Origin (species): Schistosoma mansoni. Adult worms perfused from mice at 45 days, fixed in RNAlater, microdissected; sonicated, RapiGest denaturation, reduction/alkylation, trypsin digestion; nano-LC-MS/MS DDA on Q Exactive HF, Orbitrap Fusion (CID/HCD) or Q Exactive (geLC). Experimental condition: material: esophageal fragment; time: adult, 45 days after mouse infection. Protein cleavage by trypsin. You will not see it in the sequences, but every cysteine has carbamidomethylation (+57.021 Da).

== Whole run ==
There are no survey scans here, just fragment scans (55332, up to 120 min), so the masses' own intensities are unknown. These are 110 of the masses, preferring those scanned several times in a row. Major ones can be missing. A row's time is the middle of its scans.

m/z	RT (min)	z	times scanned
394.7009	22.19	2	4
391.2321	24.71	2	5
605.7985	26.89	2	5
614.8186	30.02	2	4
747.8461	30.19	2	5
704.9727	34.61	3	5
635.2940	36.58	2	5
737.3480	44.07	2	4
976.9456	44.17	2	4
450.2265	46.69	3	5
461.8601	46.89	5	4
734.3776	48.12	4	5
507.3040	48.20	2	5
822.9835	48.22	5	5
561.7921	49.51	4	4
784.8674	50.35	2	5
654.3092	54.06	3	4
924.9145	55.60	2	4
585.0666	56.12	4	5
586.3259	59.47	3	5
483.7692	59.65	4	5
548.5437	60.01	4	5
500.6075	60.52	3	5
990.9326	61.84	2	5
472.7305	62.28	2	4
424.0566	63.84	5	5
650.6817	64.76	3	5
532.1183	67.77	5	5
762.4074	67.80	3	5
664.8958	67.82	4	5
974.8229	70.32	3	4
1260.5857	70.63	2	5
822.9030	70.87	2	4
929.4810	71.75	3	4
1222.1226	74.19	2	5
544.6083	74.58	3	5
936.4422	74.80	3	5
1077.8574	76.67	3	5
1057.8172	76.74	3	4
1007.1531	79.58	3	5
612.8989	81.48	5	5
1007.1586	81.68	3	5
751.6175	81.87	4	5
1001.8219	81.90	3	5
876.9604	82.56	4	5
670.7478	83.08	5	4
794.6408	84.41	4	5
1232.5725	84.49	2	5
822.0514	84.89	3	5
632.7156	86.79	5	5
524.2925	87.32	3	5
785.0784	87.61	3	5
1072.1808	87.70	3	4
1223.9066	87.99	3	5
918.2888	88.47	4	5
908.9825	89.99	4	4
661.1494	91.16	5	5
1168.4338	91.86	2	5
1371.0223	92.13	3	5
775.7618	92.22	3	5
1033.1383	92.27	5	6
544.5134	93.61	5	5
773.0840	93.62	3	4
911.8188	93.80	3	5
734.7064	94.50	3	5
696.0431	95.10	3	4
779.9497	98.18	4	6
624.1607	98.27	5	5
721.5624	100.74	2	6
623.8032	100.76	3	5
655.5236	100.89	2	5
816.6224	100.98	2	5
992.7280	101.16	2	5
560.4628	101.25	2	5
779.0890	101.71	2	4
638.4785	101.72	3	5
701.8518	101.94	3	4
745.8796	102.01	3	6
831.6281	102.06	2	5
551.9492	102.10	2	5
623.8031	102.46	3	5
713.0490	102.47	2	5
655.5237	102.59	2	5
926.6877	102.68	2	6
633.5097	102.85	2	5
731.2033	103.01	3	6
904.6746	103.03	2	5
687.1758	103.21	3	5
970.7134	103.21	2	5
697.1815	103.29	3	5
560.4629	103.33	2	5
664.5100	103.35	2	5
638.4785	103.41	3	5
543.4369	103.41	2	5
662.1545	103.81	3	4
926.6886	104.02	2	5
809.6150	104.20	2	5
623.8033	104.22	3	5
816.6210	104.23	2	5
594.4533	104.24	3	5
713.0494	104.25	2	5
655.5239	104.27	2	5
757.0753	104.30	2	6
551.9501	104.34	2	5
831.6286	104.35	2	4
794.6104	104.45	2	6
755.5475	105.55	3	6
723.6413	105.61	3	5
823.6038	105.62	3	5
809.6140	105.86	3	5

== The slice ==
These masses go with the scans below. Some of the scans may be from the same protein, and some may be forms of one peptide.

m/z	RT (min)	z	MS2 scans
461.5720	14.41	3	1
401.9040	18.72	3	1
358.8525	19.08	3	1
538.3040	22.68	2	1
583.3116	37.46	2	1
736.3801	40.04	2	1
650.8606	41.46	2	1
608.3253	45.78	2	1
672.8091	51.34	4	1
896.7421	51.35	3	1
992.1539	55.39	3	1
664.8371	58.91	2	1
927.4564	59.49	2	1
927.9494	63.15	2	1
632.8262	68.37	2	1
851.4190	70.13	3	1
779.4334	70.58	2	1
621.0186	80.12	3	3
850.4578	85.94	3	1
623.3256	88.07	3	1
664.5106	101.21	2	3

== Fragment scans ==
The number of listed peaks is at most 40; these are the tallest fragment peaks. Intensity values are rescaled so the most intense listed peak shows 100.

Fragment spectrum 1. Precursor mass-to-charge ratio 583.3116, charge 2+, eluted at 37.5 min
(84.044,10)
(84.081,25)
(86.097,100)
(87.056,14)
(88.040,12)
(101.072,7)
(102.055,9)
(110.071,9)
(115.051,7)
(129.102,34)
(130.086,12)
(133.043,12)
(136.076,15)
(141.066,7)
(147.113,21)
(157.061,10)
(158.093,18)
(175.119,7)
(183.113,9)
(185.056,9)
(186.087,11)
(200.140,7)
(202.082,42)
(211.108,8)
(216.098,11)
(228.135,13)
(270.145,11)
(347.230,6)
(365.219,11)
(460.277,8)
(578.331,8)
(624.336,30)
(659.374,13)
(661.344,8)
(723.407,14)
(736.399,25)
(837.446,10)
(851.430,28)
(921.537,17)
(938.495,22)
Ion assignments: 84.081 = immonium K-NH3; 86.097 = immonium L/I; 87.056 = immonium N; 129.102 = y1-H2O; 130.086 = y1-NH3; 136.076 = immonium Y; 147.113 = y1; 200.140 = a2; 211.108 = b2-NH3; 228.135 = b2; 347.230 = y3; 624.336 = y5; 723.407 = y6; 837.446 = y7; 938.495 = y8
Best match: INTNVYNSLK
Match probability: 0.90
Protein: Protein MEMO1 (G4V8U3)

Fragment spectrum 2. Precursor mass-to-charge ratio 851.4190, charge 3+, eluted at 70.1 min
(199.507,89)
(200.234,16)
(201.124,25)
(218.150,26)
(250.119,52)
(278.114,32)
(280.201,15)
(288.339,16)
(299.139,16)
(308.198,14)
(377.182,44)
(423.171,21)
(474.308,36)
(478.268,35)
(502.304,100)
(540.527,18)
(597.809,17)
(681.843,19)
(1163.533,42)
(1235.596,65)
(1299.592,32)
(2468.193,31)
Ion assignments: 201.124 = y2-NH3; 218.150 = y2; 250.119 = a2; 278.114 = b2; 308.198 = int(IPP); 377.182 = b3; 478.268 = y4; 502.304 = int(PPPPI); 1235.596 = y11-CH4SO; 1299.592 = y11
Best match: NYVFDIPPPPIPPTEM(+15.99)YSPYAK
Match probability: 0.60
Protein: Secretory carrier-associated membrane protein (A0A3Q0KL87), if the peptide is right

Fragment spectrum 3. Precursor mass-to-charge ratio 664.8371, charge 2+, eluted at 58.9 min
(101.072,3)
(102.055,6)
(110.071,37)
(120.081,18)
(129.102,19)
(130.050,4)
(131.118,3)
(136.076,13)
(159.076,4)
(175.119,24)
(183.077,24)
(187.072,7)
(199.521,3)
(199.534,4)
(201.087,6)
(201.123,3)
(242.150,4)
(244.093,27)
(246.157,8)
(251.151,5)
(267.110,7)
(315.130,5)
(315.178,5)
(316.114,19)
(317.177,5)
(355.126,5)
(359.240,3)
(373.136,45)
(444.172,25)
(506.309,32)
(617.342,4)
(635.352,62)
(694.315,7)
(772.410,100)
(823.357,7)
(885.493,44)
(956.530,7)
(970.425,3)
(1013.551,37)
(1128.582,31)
Ion assignments: 102.055 = a1; 110.071 = immonium H; 120.081 = immonium F; 130.050 = b1; 159.076 = int(AD-CO); 175.119 = y1; 183.077 = b2-H2O; 187.072 = int(AD); 201.087 = b2; 242.150 = int(GAL); 244.093 = int(ADG); 246.157 = y2; 251.151 = int(LH); 267.110 = int(HE); 315.130 = int(ADGA); 316.114 = b3; 355.126 = b4-H2O; 359.240 = y3; 373.136 = b4; 444.172 = b5; 506.309 = y4; 617.342 = y5-H2O; 635.352 = y5; 694.315 = b7; 772.410 = y6; 823.357 = b8; 885.493 = y7; 956.530 = y8; 970.425 = b9; 1013.551 = y9; 1128.582 = y10
Best match: (+42.01)-SADGALHEFLAR
Match probability: 0.99
Protein: Clathrin light chain (A0A3Q0KCU0)

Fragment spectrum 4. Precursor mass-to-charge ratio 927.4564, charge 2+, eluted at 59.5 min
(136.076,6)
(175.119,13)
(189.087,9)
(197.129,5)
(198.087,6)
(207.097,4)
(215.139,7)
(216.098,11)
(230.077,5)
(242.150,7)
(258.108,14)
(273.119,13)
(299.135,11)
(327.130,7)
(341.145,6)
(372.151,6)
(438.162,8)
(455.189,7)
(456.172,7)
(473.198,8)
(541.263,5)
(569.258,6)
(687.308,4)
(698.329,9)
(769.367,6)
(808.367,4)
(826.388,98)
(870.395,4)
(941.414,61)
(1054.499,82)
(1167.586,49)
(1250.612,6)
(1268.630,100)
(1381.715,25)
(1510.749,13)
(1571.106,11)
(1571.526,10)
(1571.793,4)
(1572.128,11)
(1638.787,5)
Ion assignments: 136.076 = immonium Y; 175.119 = y1; 197.129 = int(IT-H2O); 198.087 = b2-H2O; 215.139 = int(IT); 216.098 = b2; 258.108 = int(GAE); 273.119 = b3; 327.130 = b4-NH3; 372.151 = int(NGAE); 455.189 = b5-H2O; 456.172 = b5-NH3; 473.198 = b5; 569.258 = b6-NH3; 698.329 = y5; 769.367 = y6; 826.388 = y7; 941.414 = y8; 1054.499 = y9; 1167.586 = y10; 1250.612 = y11-H2O; 1268.630 = y11; 1381.715 = y12; 1510.749 = y13
Best match: TNGAEITLLDGATCVYR
Match probability: 0.99
Protein: Coatomer subunit zeta (G4V8D5)

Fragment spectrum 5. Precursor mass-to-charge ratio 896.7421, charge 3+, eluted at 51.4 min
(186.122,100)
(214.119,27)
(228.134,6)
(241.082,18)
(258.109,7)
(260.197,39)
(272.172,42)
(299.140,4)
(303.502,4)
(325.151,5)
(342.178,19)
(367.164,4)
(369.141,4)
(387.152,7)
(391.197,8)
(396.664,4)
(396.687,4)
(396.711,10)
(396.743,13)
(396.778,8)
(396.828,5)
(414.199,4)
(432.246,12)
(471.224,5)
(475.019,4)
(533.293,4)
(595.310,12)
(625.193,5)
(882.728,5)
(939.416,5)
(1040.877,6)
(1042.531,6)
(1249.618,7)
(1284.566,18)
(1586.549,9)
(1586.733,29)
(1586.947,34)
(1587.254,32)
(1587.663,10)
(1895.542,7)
Ion assignments: 186.122 = a2; 214.119 = b2; 260.197 = y2; 325.151 = b3-NH3; 342.178 = b3; 369.141 = int(QEE-H2O); 387.152 = int(QEE); 391.197 = int(DKF); 432.246 = y4; 471.224 = b4; 595.310 = y5
Best match: NVQEEATEEDIRDKFCEYGDIK
Match probability: 0.90
Protein: RNA-binding protein 8A (G4VF55)

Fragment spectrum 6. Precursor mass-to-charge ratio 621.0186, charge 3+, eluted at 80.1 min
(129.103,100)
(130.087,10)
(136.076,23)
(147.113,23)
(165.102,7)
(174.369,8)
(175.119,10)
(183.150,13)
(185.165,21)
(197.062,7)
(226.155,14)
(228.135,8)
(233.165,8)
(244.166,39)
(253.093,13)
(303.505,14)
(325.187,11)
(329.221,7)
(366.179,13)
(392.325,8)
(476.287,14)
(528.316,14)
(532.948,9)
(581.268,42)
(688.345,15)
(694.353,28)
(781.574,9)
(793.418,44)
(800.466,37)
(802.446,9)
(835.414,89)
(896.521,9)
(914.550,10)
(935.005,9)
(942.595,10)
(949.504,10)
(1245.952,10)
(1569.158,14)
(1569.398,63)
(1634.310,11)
Ion assignments: 129.103 = y1-H2O; 130.087 = y1-NH3; 147.113 = y1; 226.155 = y2-H2O; 244.166 = y2; 325.187 = int(PLN); 329.221 = b3; 476.287 = b4; 528.316 = y5; 688.345 = y6; 800.466 = b7; 835.414 = y7; 896.521 = b8-NH3
Best match: SKLFPLNLLFCGLNPK
Match probability: 0.99
Protein: Eukaryotic translation initiation factor 3 subunit M (A0A5K4F9L7)

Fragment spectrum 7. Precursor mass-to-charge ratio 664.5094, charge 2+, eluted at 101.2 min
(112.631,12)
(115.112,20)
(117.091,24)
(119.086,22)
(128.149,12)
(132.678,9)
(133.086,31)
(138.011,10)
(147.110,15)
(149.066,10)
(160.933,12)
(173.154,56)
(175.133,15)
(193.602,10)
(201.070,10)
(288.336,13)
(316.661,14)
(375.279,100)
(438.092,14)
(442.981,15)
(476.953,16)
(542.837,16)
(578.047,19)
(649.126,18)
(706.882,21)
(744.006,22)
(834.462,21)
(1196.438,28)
Ion assignments: none made
Best match: no reliable match

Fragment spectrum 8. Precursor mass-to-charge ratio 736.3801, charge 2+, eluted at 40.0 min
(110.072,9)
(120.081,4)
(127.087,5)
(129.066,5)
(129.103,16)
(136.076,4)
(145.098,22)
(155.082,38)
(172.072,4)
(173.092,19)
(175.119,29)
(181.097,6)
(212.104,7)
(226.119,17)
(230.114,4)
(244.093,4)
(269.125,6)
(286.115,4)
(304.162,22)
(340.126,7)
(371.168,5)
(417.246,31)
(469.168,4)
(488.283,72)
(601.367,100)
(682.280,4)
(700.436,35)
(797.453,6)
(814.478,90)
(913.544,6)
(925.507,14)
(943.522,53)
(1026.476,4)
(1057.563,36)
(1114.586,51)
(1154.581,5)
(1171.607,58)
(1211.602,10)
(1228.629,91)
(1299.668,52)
Ion assignments: 129.066 = int(AG); 145.098 = a2; 155.082 = b2-H2O; 172.072 = int(GN); 173.092 = b2; 175.119 = y1; 212.104 = int(TAG-H2O); 226.119 = b3-H2O; 230.114 = int(TAG); 244.093 = int(NE); 286.115 = int(GGGN); 304.162 = y2; 417.246 = y3; 488.283 = y4; 601.367 = y5; 700.436 = y6; 797.453 = y7-NH3; 814.478 = y7; 925.507 = y8-H2O; 943.522 = y8; 1057.563 = y9; 1114.586 = y10; 1154.581 = y11-NH3; 1171.607 = y11; 1211.602 = y12-NH3; 1228.629 = y12; 1299.668 = y13
Best match: ATAGGGNENVLALER
Match probability: 0.99
Protein: Secretory carrier-associated membrane protein (A0A3Q0KL87)

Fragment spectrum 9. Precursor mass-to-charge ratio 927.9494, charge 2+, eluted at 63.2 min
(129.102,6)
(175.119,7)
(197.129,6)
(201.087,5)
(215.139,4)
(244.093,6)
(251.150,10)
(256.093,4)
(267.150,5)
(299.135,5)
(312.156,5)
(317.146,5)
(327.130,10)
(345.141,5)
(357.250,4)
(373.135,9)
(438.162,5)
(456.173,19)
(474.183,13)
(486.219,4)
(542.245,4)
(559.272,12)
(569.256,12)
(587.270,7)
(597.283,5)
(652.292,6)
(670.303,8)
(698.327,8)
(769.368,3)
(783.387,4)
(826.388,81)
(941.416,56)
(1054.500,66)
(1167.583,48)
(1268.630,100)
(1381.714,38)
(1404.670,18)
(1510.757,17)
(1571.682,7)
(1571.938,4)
Relative to scan 4, the neutral mass is about 0.99 Da heavier. Shared peaks include that scan's y6, y7, y8, y9, y10, y11, y12 and y13. Moved by the same mass: that scan's b5 to 474.183.
Ion assignments: 175.119 = y1; 197.129 = int(IT-H2O); 201.087 = int(AE); 215.139 = int(IT); 244.093 = int(N(+0.98)GA); 256.093 = b3-H2O; 317.146 = a4; 327.130 = b4-H2O; 345.141 = b4; 373.135 = int(N(+0.98)GAE); 456.173 = b5-H2O; 474.183 = b5; 559.272 = a6; 569.256 = b6-H2O; 587.270 = b6; 597.283 = y4; 670.303 = b7-H2O; 698.327 = y5; 769.368 = y6; 783.387 = b8-H2O; 826.388 = y7; 941.416 = y8; 1054.500 = y9; 1167.583 = y10; 1268.630 = y11; 1381.714 = y12; 1510.757 = y13
Best match: TN(+0.98)GAEITLLDGATCVYR
Match probability: 0.98
Protein: Coatomer subunit zeta (G4V8D5)

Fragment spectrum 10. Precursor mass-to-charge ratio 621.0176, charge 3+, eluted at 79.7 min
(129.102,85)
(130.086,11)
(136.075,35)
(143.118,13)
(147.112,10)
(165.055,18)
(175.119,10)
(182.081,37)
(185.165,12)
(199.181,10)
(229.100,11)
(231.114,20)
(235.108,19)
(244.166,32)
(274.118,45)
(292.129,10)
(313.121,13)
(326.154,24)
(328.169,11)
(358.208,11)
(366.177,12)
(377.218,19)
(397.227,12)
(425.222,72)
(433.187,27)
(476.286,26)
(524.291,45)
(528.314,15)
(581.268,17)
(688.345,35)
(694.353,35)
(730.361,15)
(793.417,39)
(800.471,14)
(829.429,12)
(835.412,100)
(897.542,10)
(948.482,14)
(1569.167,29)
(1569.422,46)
The same precursor as scan 6 and at about the same time. Recurring here: that scan's b4, b7, y1, y2, y5, y6 and y7.
Ion assignments: 129.102 = y1-H2O; 130.086 = y1-NH3; 147.112 = y1; 244.166 = y2; 358.208 = y3; 476.286 = b4; 528.314 = y5; 688.345 = y6; 800.471 = b7; 835.412 = y7
Best match: SKLFPLNLLFCGLNPK
Match probability: 0.99
Protein: Eukaryotic translation initiation factor 3 subunit M (A0A5K4F9L7)

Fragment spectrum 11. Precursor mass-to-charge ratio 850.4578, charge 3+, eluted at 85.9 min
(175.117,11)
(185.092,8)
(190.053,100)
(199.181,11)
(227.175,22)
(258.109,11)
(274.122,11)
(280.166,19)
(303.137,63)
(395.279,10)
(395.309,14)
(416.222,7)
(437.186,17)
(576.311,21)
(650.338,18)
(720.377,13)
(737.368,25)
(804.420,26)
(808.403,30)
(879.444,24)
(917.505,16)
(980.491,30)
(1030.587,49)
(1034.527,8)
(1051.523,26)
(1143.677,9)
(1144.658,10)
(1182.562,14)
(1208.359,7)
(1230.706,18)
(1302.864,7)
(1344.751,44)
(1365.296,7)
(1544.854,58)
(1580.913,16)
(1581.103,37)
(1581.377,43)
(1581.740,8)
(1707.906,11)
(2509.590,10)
Ion assignments: 175.117 = y1; 185.092 = int(PS); 190.053 = b1; 199.181 = int(LL-CO); 227.175 = int(LL); 303.137 = b2; 416.222 = b3; 576.311 = y5; 804.420 = y7; 917.505 = y8; 1030.587 = y9; 1143.677 = y10; 1230.706 = y11; 1344.751 = y12; 1544.854 = y14
Best match: (+42.01)-M(+15.99)LLEPSLYSINSILILDSEGKR
Match probability: 0.99
Protein: Coatomer subunit zeta (G4V8D5)
Probably mixed in: LCYVALDFEQEMATAASSSSLEK (3+), giving 274.122 = b2; 437.186 = b3; 650.338 = y6; 720.377 = b6; 737.368 = y7; 808.403 = y8; 879.444 = y9; 980.491 = y10; 1051.523 = y11; 1182.562 = y12

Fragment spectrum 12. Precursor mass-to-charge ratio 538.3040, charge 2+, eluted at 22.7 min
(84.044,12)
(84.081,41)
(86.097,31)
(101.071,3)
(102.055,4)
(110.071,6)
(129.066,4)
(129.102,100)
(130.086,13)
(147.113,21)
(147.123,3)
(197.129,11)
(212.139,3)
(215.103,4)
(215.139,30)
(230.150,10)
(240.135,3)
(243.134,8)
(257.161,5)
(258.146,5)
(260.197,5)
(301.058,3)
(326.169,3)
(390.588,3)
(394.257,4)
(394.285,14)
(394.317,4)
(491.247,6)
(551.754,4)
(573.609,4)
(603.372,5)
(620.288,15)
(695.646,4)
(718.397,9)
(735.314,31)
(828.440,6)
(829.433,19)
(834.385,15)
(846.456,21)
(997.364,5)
Ion assignments: 84.044 = immonium E-H2O; 84.081 = immonium K-NH3; 86.097 = immonium L/I; 101.071 = immonium Q; 102.055 = immonium E; 129.102 = y1-H2O; 130.086 = y1-NH3; 147.113 = y1; 212.139 = b2-H2O; 230.150 = b2; 260.197 = y2; 603.372 = y5; 718.397 = y6; 828.440 = y7-H2O; 829.433 = y7-NH3; 846.456 = y7
Best match: TKQDLETLK
Match probability: 0.99
Protein: Endoplasmic reticulum transmembrane protein (A0A3Q0KTV7)
Probably mixed in: ELVDESEQK (2+), giving 243.134 = b2; 491.247 = y4; 620.288 = y5; 735.314 = y6; 834.385 = y7

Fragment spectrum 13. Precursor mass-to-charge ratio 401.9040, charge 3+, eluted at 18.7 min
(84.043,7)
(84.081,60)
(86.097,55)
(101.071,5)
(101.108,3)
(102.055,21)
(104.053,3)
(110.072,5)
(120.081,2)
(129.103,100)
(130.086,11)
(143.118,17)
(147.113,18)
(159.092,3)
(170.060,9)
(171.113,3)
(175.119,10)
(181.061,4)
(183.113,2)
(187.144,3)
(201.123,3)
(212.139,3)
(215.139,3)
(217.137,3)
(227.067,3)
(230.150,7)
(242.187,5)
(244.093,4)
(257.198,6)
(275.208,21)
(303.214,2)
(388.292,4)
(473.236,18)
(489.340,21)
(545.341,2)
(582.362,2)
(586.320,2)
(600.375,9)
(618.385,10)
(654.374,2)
Against scan 12, this peptide measures about 128.10 Da heavier. The peaks in common include that scan's b2 and y1. Moved by the same mass: that scan's y2 to 388.292 (y3 here).
Ion assignments: 84.081 = immonium K-NH3; 86.097 = immonium L/I; 101.071 = immonium Q; 101.108 = immonium K; 102.055 = immonium E; 129.103 = y1-H2O; 130.086 = y1-NH3; 147.113 = y1; 212.139 = b2-H2O; 230.150 = b2; 257.198 = y2-H2O; 275.208 = y2; 388.292 = y3; 473.236 = b4; 489.340 = y4; 586.320 = b5; 600.375 = y5-H2O; 618.385 = y5
Best match: TKQDLETLKK
Match probability: 0.99
Protein: Endoplasmic reticulum transmembrane protein (A0A3Q0KTV7)

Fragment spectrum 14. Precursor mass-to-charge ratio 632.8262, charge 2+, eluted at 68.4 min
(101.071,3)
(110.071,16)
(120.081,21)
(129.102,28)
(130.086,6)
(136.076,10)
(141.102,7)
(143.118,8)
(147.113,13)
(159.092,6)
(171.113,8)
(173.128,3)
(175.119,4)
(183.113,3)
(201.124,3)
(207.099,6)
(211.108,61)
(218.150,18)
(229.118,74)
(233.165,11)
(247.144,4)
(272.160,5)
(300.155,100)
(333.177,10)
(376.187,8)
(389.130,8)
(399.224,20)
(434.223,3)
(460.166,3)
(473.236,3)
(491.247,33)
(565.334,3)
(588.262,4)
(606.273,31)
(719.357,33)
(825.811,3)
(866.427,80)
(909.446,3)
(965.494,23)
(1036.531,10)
Ion assignments: 120.081 = immonium F; 129.102 = y1-H2O; 130.086 = y1-NH3; 143.118 = int(VA-CO); 147.113 = y1; 171.113 = int(VA); 201.124 = a2; 211.108 = b2-H2O; 218.150 = y2; 229.118 = b2; 247.144 = int(VF); 272.160 = a3; 300.155 = b3; 333.177 = y3; 376.187 = int(FID); 389.130 = int(DGTD); 399.224 = b4; 434.223 = y4; 473.236 = y5-H2O; 491.247 = y5; 588.262 = y6-H2O; 606.273 = y6; 719.357 = y7; 866.427 = y8; 965.494 = y9; 1036.531 = y10
Best match: (+42.01)-SVAVFIDGTDAK
Match probability: 0.99
Protein: Eukaryotic translation initiation factor 3 subunit M (A0A5K4F9L7)

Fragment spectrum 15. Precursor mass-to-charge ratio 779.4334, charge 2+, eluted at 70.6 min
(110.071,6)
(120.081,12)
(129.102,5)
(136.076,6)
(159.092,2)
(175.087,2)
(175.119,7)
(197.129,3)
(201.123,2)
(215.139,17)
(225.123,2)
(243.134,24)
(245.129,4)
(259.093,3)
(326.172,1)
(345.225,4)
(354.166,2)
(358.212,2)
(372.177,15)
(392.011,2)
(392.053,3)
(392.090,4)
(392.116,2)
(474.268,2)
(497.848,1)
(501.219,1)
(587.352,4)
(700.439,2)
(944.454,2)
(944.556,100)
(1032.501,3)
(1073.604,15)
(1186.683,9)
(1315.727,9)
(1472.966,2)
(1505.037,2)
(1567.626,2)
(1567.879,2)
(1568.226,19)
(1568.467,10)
Ion assignments: 120.081 = immonium F; 175.119 = y1; 215.139 = a2; 225.123 = b2-H2O; 243.134 = b2; 245.129 = int(PF); 259.093 = int(EE); 345.225 = y3; 354.166 = b3-H2O; 358.212 = int(PFI); 372.177 = b3; 474.268 = y4; 501.219 = int(EELE); 587.352 = y5; 700.439 = y6; 944.556 = y8; 1073.604 = y9; 1186.683 = y10; 1315.727 = y11
Best match: IEELEPFIIEAVR
Match probability: 0.99
Protein: Eukaryotic translation initiation factor 3 subunit M (A0A5K4F9L7)

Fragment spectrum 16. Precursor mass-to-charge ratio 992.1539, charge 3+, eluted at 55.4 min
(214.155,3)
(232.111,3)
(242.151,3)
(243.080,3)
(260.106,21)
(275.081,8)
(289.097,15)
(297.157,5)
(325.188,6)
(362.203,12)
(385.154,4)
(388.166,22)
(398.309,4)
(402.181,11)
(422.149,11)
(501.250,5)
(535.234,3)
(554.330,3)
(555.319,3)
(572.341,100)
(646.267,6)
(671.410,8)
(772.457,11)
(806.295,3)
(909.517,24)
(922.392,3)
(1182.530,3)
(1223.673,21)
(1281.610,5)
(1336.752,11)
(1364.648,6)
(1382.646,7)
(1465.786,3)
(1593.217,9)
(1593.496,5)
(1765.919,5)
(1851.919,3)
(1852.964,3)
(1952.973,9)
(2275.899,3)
Ion assignments: 214.155 = int(QL-CO); 232.111 = a2; 242.151 = int(QL); 260.106 = b2; 275.081 = int(CN); 289.097 = int(CQ); 325.188 = int(PIN); 362.203 = y3; 388.166 = b3; 402.181 = int(CQL); 422.149 = int(CNF); 501.250 = b4; 535.234 = int(LCNF); 554.330 = y5-H2O; 555.319 = y5-NH3; 572.341 = y5; 671.410 = y6; 772.457 = y7; 909.517 = y8; 922.392 = b7; 1223.673 = y11; 1336.752 = y12; 1765.919 = y16
Best match: VCQLCNFVTSGNEEITNVHTVPINTK
Match probability: 0.99
Protein: Clathrin light chain (A0A3Q0KCU0)

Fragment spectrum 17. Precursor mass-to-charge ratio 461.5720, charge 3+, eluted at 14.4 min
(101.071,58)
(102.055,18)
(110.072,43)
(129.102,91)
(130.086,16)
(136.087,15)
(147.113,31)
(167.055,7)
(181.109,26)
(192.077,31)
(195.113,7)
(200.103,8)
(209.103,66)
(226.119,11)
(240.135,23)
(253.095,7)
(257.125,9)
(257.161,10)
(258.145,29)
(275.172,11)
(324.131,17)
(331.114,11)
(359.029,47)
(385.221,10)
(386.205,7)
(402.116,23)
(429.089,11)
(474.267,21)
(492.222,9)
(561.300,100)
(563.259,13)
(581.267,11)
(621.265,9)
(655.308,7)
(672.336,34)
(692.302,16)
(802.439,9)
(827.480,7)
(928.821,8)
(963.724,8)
Ion assignments: 101.071 = immonium Q; 102.055 = immonium E; 110.072 = immonium H; 129.102 = y1-H2O; 130.086 = y1-NH3; 147.113 = y1; 181.109 = a2; 200.103 = int(AQ); 209.103 = b2; 253.095 = int(HD); 257.125 = int(QQ); 257.161 = y2-H2O; 258.145 = y2-NH3; 275.172 = y2; 324.131 = b3; 385.221 = y3-H2O; 386.205 = y3-NH3; 474.267 = y4; 561.300 = y5; 563.259 = b5-H2O; 581.267 = b5; 672.336 = y6-NH3; 802.439 = y7
Best match: AHDKELQSAQQK
Match probability: 0.99
Protein: Clathrin light chain (A0A3Q0KCU0)

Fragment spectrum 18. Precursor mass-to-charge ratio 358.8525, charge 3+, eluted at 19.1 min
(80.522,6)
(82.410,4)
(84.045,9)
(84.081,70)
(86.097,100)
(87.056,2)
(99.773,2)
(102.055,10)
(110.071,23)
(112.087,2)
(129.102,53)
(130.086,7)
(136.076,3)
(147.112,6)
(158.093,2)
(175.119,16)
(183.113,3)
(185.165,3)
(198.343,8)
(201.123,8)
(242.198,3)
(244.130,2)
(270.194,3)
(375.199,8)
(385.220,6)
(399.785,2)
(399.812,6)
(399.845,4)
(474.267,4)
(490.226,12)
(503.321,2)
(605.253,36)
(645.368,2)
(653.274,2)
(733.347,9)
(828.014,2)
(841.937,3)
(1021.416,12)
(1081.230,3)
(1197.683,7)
Ion assignments: 84.045 = immonium E-H2O; 84.081 = immonium K-NH3; 86.097 = immonium L/I; 102.055 = immonium E; 112.087 = immonium R-NH3; 158.093 = y1-NH3; 175.119 = y1; 375.199 = y3; 490.226 = y4; 605.253 = y5; 733.347 = y6
Best match: IEVKDDAER
Match probability: 0.99
Protein: Clathrin light chain (A0A3Q0KCU0)

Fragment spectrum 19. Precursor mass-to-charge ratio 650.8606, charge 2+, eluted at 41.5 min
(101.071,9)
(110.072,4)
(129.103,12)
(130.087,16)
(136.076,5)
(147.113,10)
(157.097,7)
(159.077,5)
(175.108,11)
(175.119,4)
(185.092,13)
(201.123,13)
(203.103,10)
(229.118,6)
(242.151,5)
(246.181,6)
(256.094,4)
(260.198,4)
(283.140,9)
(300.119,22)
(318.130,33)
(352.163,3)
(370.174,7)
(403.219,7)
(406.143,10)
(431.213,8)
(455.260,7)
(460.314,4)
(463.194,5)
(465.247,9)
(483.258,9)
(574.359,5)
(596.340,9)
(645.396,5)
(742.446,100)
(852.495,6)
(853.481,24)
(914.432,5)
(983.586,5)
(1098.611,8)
Ion assignments: 101.071 = immonium Q; 129.103 = y1-H2O; 130.087 = y1-NH3; 147.113 = y1; 175.108 = a2; 185.092 = b2-H2O; 201.123 = int(SL); 203.103 = b2; 229.118 = int(DL); 242.151 = int(LQ); 260.198 = y2; 283.140 = int(PAN); 300.119 = b3-H2O; 318.130 = b3; 370.174 = int(PANS); 403.219 = a4; 431.213 = b4; 460.314 = y4; 483.258 = int(PANSL); 574.359 = y5; 596.340 = int(PANSLI); 645.396 = y6; 742.446 = y7; 852.495 = y8-H2O; 853.481 = y8-NH3; 983.586 = y9; 1098.611 = y10
Best match: TTDLQPANSLIK
Match probability: 0.99
Protein: Putative pur-alpha (G4VH00)

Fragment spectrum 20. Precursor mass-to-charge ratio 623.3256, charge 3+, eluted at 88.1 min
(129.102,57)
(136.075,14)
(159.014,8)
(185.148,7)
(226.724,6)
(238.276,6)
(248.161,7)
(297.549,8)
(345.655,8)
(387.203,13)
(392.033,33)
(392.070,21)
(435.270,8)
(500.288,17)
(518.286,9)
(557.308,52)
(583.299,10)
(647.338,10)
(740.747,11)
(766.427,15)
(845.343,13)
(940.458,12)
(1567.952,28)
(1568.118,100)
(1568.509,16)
Ion assignments: 129.102 = b2++; 500.288 = b4; 518.286 = y5
Best match: KKNEVNNHSDALGSVQK
Match probability: 0.60
Protein: Smp_127440 (A0A3Q0KL38), if the peptide is right

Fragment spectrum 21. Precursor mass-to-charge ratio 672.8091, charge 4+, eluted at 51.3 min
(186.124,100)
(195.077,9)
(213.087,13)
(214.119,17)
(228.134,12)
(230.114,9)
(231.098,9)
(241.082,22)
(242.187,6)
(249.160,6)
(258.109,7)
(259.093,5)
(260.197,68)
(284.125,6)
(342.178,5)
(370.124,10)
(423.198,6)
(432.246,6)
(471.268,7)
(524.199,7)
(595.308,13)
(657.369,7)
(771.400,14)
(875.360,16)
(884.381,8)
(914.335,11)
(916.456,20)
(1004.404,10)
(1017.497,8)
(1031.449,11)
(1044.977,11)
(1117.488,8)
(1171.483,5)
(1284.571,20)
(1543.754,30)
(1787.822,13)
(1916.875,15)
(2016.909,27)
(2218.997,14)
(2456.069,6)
Same neutral mass as scan 5, in a different charge state and at about the same time. Shared peaks include scan 5's b2, b3, y2, y4 and y5.
Ion assignments: 186.124 = a2; 213.087 = int(TE-H2O); 214.119 = b2; 228.134 = int(VQ); 230.114 = int(QE-CO); 231.098 = int(TE); 241.082 = int(EE-H2O); 242.187 = y2-H2O; 258.109 = int(QE); 259.093 = int(EE); 260.197 = y2; 342.178 = b3; 432.246 = y4; 595.308 = y5; 884.381 = y7; 1031.449 = y8; 1044.977 = y17++; 1543.754 = y12; 1787.822 = y14; 1916.875 = y15
Best match: NVQEEATEEDIRDKFCEYGDIK
Match probability: 0.99
Protein: RNA-binding protein 8A (G4VF55)

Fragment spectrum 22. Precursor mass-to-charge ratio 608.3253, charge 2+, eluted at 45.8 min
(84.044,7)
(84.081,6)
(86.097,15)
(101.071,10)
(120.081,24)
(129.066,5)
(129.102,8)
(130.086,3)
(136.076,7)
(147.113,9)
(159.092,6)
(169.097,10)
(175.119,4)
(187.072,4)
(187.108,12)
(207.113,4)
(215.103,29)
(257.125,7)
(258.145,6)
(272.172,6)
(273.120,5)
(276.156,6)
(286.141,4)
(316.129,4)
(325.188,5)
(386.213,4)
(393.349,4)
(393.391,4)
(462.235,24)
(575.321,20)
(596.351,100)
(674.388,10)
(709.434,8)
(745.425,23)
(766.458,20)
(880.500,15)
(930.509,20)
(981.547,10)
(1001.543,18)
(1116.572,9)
Ion assignments: 84.044 = immonium E-H2O; 84.081 = immonium K-NH3; 86.097 = immonium L/I; 101.071 = immonium Q; 129.066 = int(AG); 129.102 = y1-H2O; 130.086 = y1-NH3; 147.113 = y1; 159.092 = immonium W; 187.072 = int(DA); 187.108 = a2; 215.103 = b2; 257.125 = int(AGQ); 258.145 = a3; 276.156 = y2; 286.141 = b3; 316.129 = int(WE); 462.235 = y3; 575.321 = y4; 674.388 = y5; 745.425 = y6; 930.509 = y8; 1001.543 = y9; 1116.572 = y10
Best match: VDAGQAVLWEK
Match probability: 0.99
Protein: Clathrin light chain (A0A3Q0KCU0)

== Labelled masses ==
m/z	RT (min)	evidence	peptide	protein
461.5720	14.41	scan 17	AHDKELQSAQQK	Clathrin light chain (A0A3Q0KCU0)
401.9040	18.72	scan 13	TKQDLETLKK	Endoplasmic reticulum transmembrane protein (A0A3Q0KTV7)
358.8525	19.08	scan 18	IEVKDDAER	Clathrin light chain (A0A3Q0KCU0)
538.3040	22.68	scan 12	TKQDLETLK	Endoplasmic reticulum transmembrane protein (A0A3Q0KTV7)
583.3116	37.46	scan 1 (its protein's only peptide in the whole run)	INTNVYNSLK	Protein MEMO1 (G4V8U3) (rests on one peptide)
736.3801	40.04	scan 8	ATAGGGNENVLALER	Secretory carrier-associated membrane protein (A0A3Q0KL87)
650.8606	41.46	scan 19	TTDLQPANSLIK	Putative pur-alpha (G4VH00)
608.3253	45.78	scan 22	VDAGQAVLWEK	Clathrin light chain (A0A3Q0KCU0)
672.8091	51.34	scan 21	NVQEEATEEDIRDKFCEYGDIK	RNA-binding protein 8A (G4VF55)
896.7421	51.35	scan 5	NVQEEATEEDIRDKFCEYGDIK	RNA-binding protein 8A (G4VF55)
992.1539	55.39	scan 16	VCQLCNFVTSGNEEITNVHTVPINTK	Clathrin light chain (A0A3Q0KCU0)
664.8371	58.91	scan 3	(+42.01)-SADGALHEFLAR	Clathrin light chain (A0A3Q0KCU0)
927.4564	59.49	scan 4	TNGAEITLLDGATCVYR	Coatomer subunit zeta (G4V8D5)
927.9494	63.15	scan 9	TN(+0.98)GAEITLLDGATCVYR	Coatomer subunit zeta (G4V8D5)
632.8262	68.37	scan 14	(+42.01)-SVAVFIDGTDAK	Eukaryotic translation initiation factor 3 subunit M (A0A5K4F9L7)
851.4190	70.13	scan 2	NYVFDIPPPPIPPTEM(+15.99)YSPYAK (uncertain)	Secretory carrier-associated membrane protein (A0A3Q0KL87), if the peptide is right
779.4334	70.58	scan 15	IEELEPFIIEAVR	Eukaryotic translation initiation factor 3 subunit M (A0A5K4F9L7)
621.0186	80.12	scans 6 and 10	SKLFPLNLLFCGLNPK	Eukaryotic translation initiation factor 3 subunit M (A0A5K4F9L7)
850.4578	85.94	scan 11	(+42.01)-M(+15.99)LLEPSLYSINSILILDSEGKR	Coatomer subunit zeta (G4V8D5)
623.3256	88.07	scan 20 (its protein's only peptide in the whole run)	KKNEVNNHSDALGSVQK (uncertain)	Smp_127440 (A0A3Q0KL38), if the peptide is right (rests on one peptide)
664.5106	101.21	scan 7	not assigned	-

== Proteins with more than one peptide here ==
- Scans 3, 16, 17, 18 and 22: 5 peptides of Clathrin light chain (A0A3Q0KCU0). These scans cover residues 2-13, 59-67, 101-112 and 123-159 of its 189 residues.
- Scans 4, 9 and 11: 2 peptides of Coatomer subunit zeta (G4V8D5). These scans cover residues 1-22 and 52-68 of its 175 residues.
- Scans 6, 10, 14 and 15: 3 peptides of Eukaryotic translation initiation factor 3 subunit M (A0A5K4F9L7). These scans cover residues 2-13, 108-123 and 312-324 of its 384 residues.
- Scans 12 and 13: 2 peptides of Endoplasmic reticulum transmembrane protein (A0A3Q0KTV7). These scans cover residues 194-203 of its 240 residues.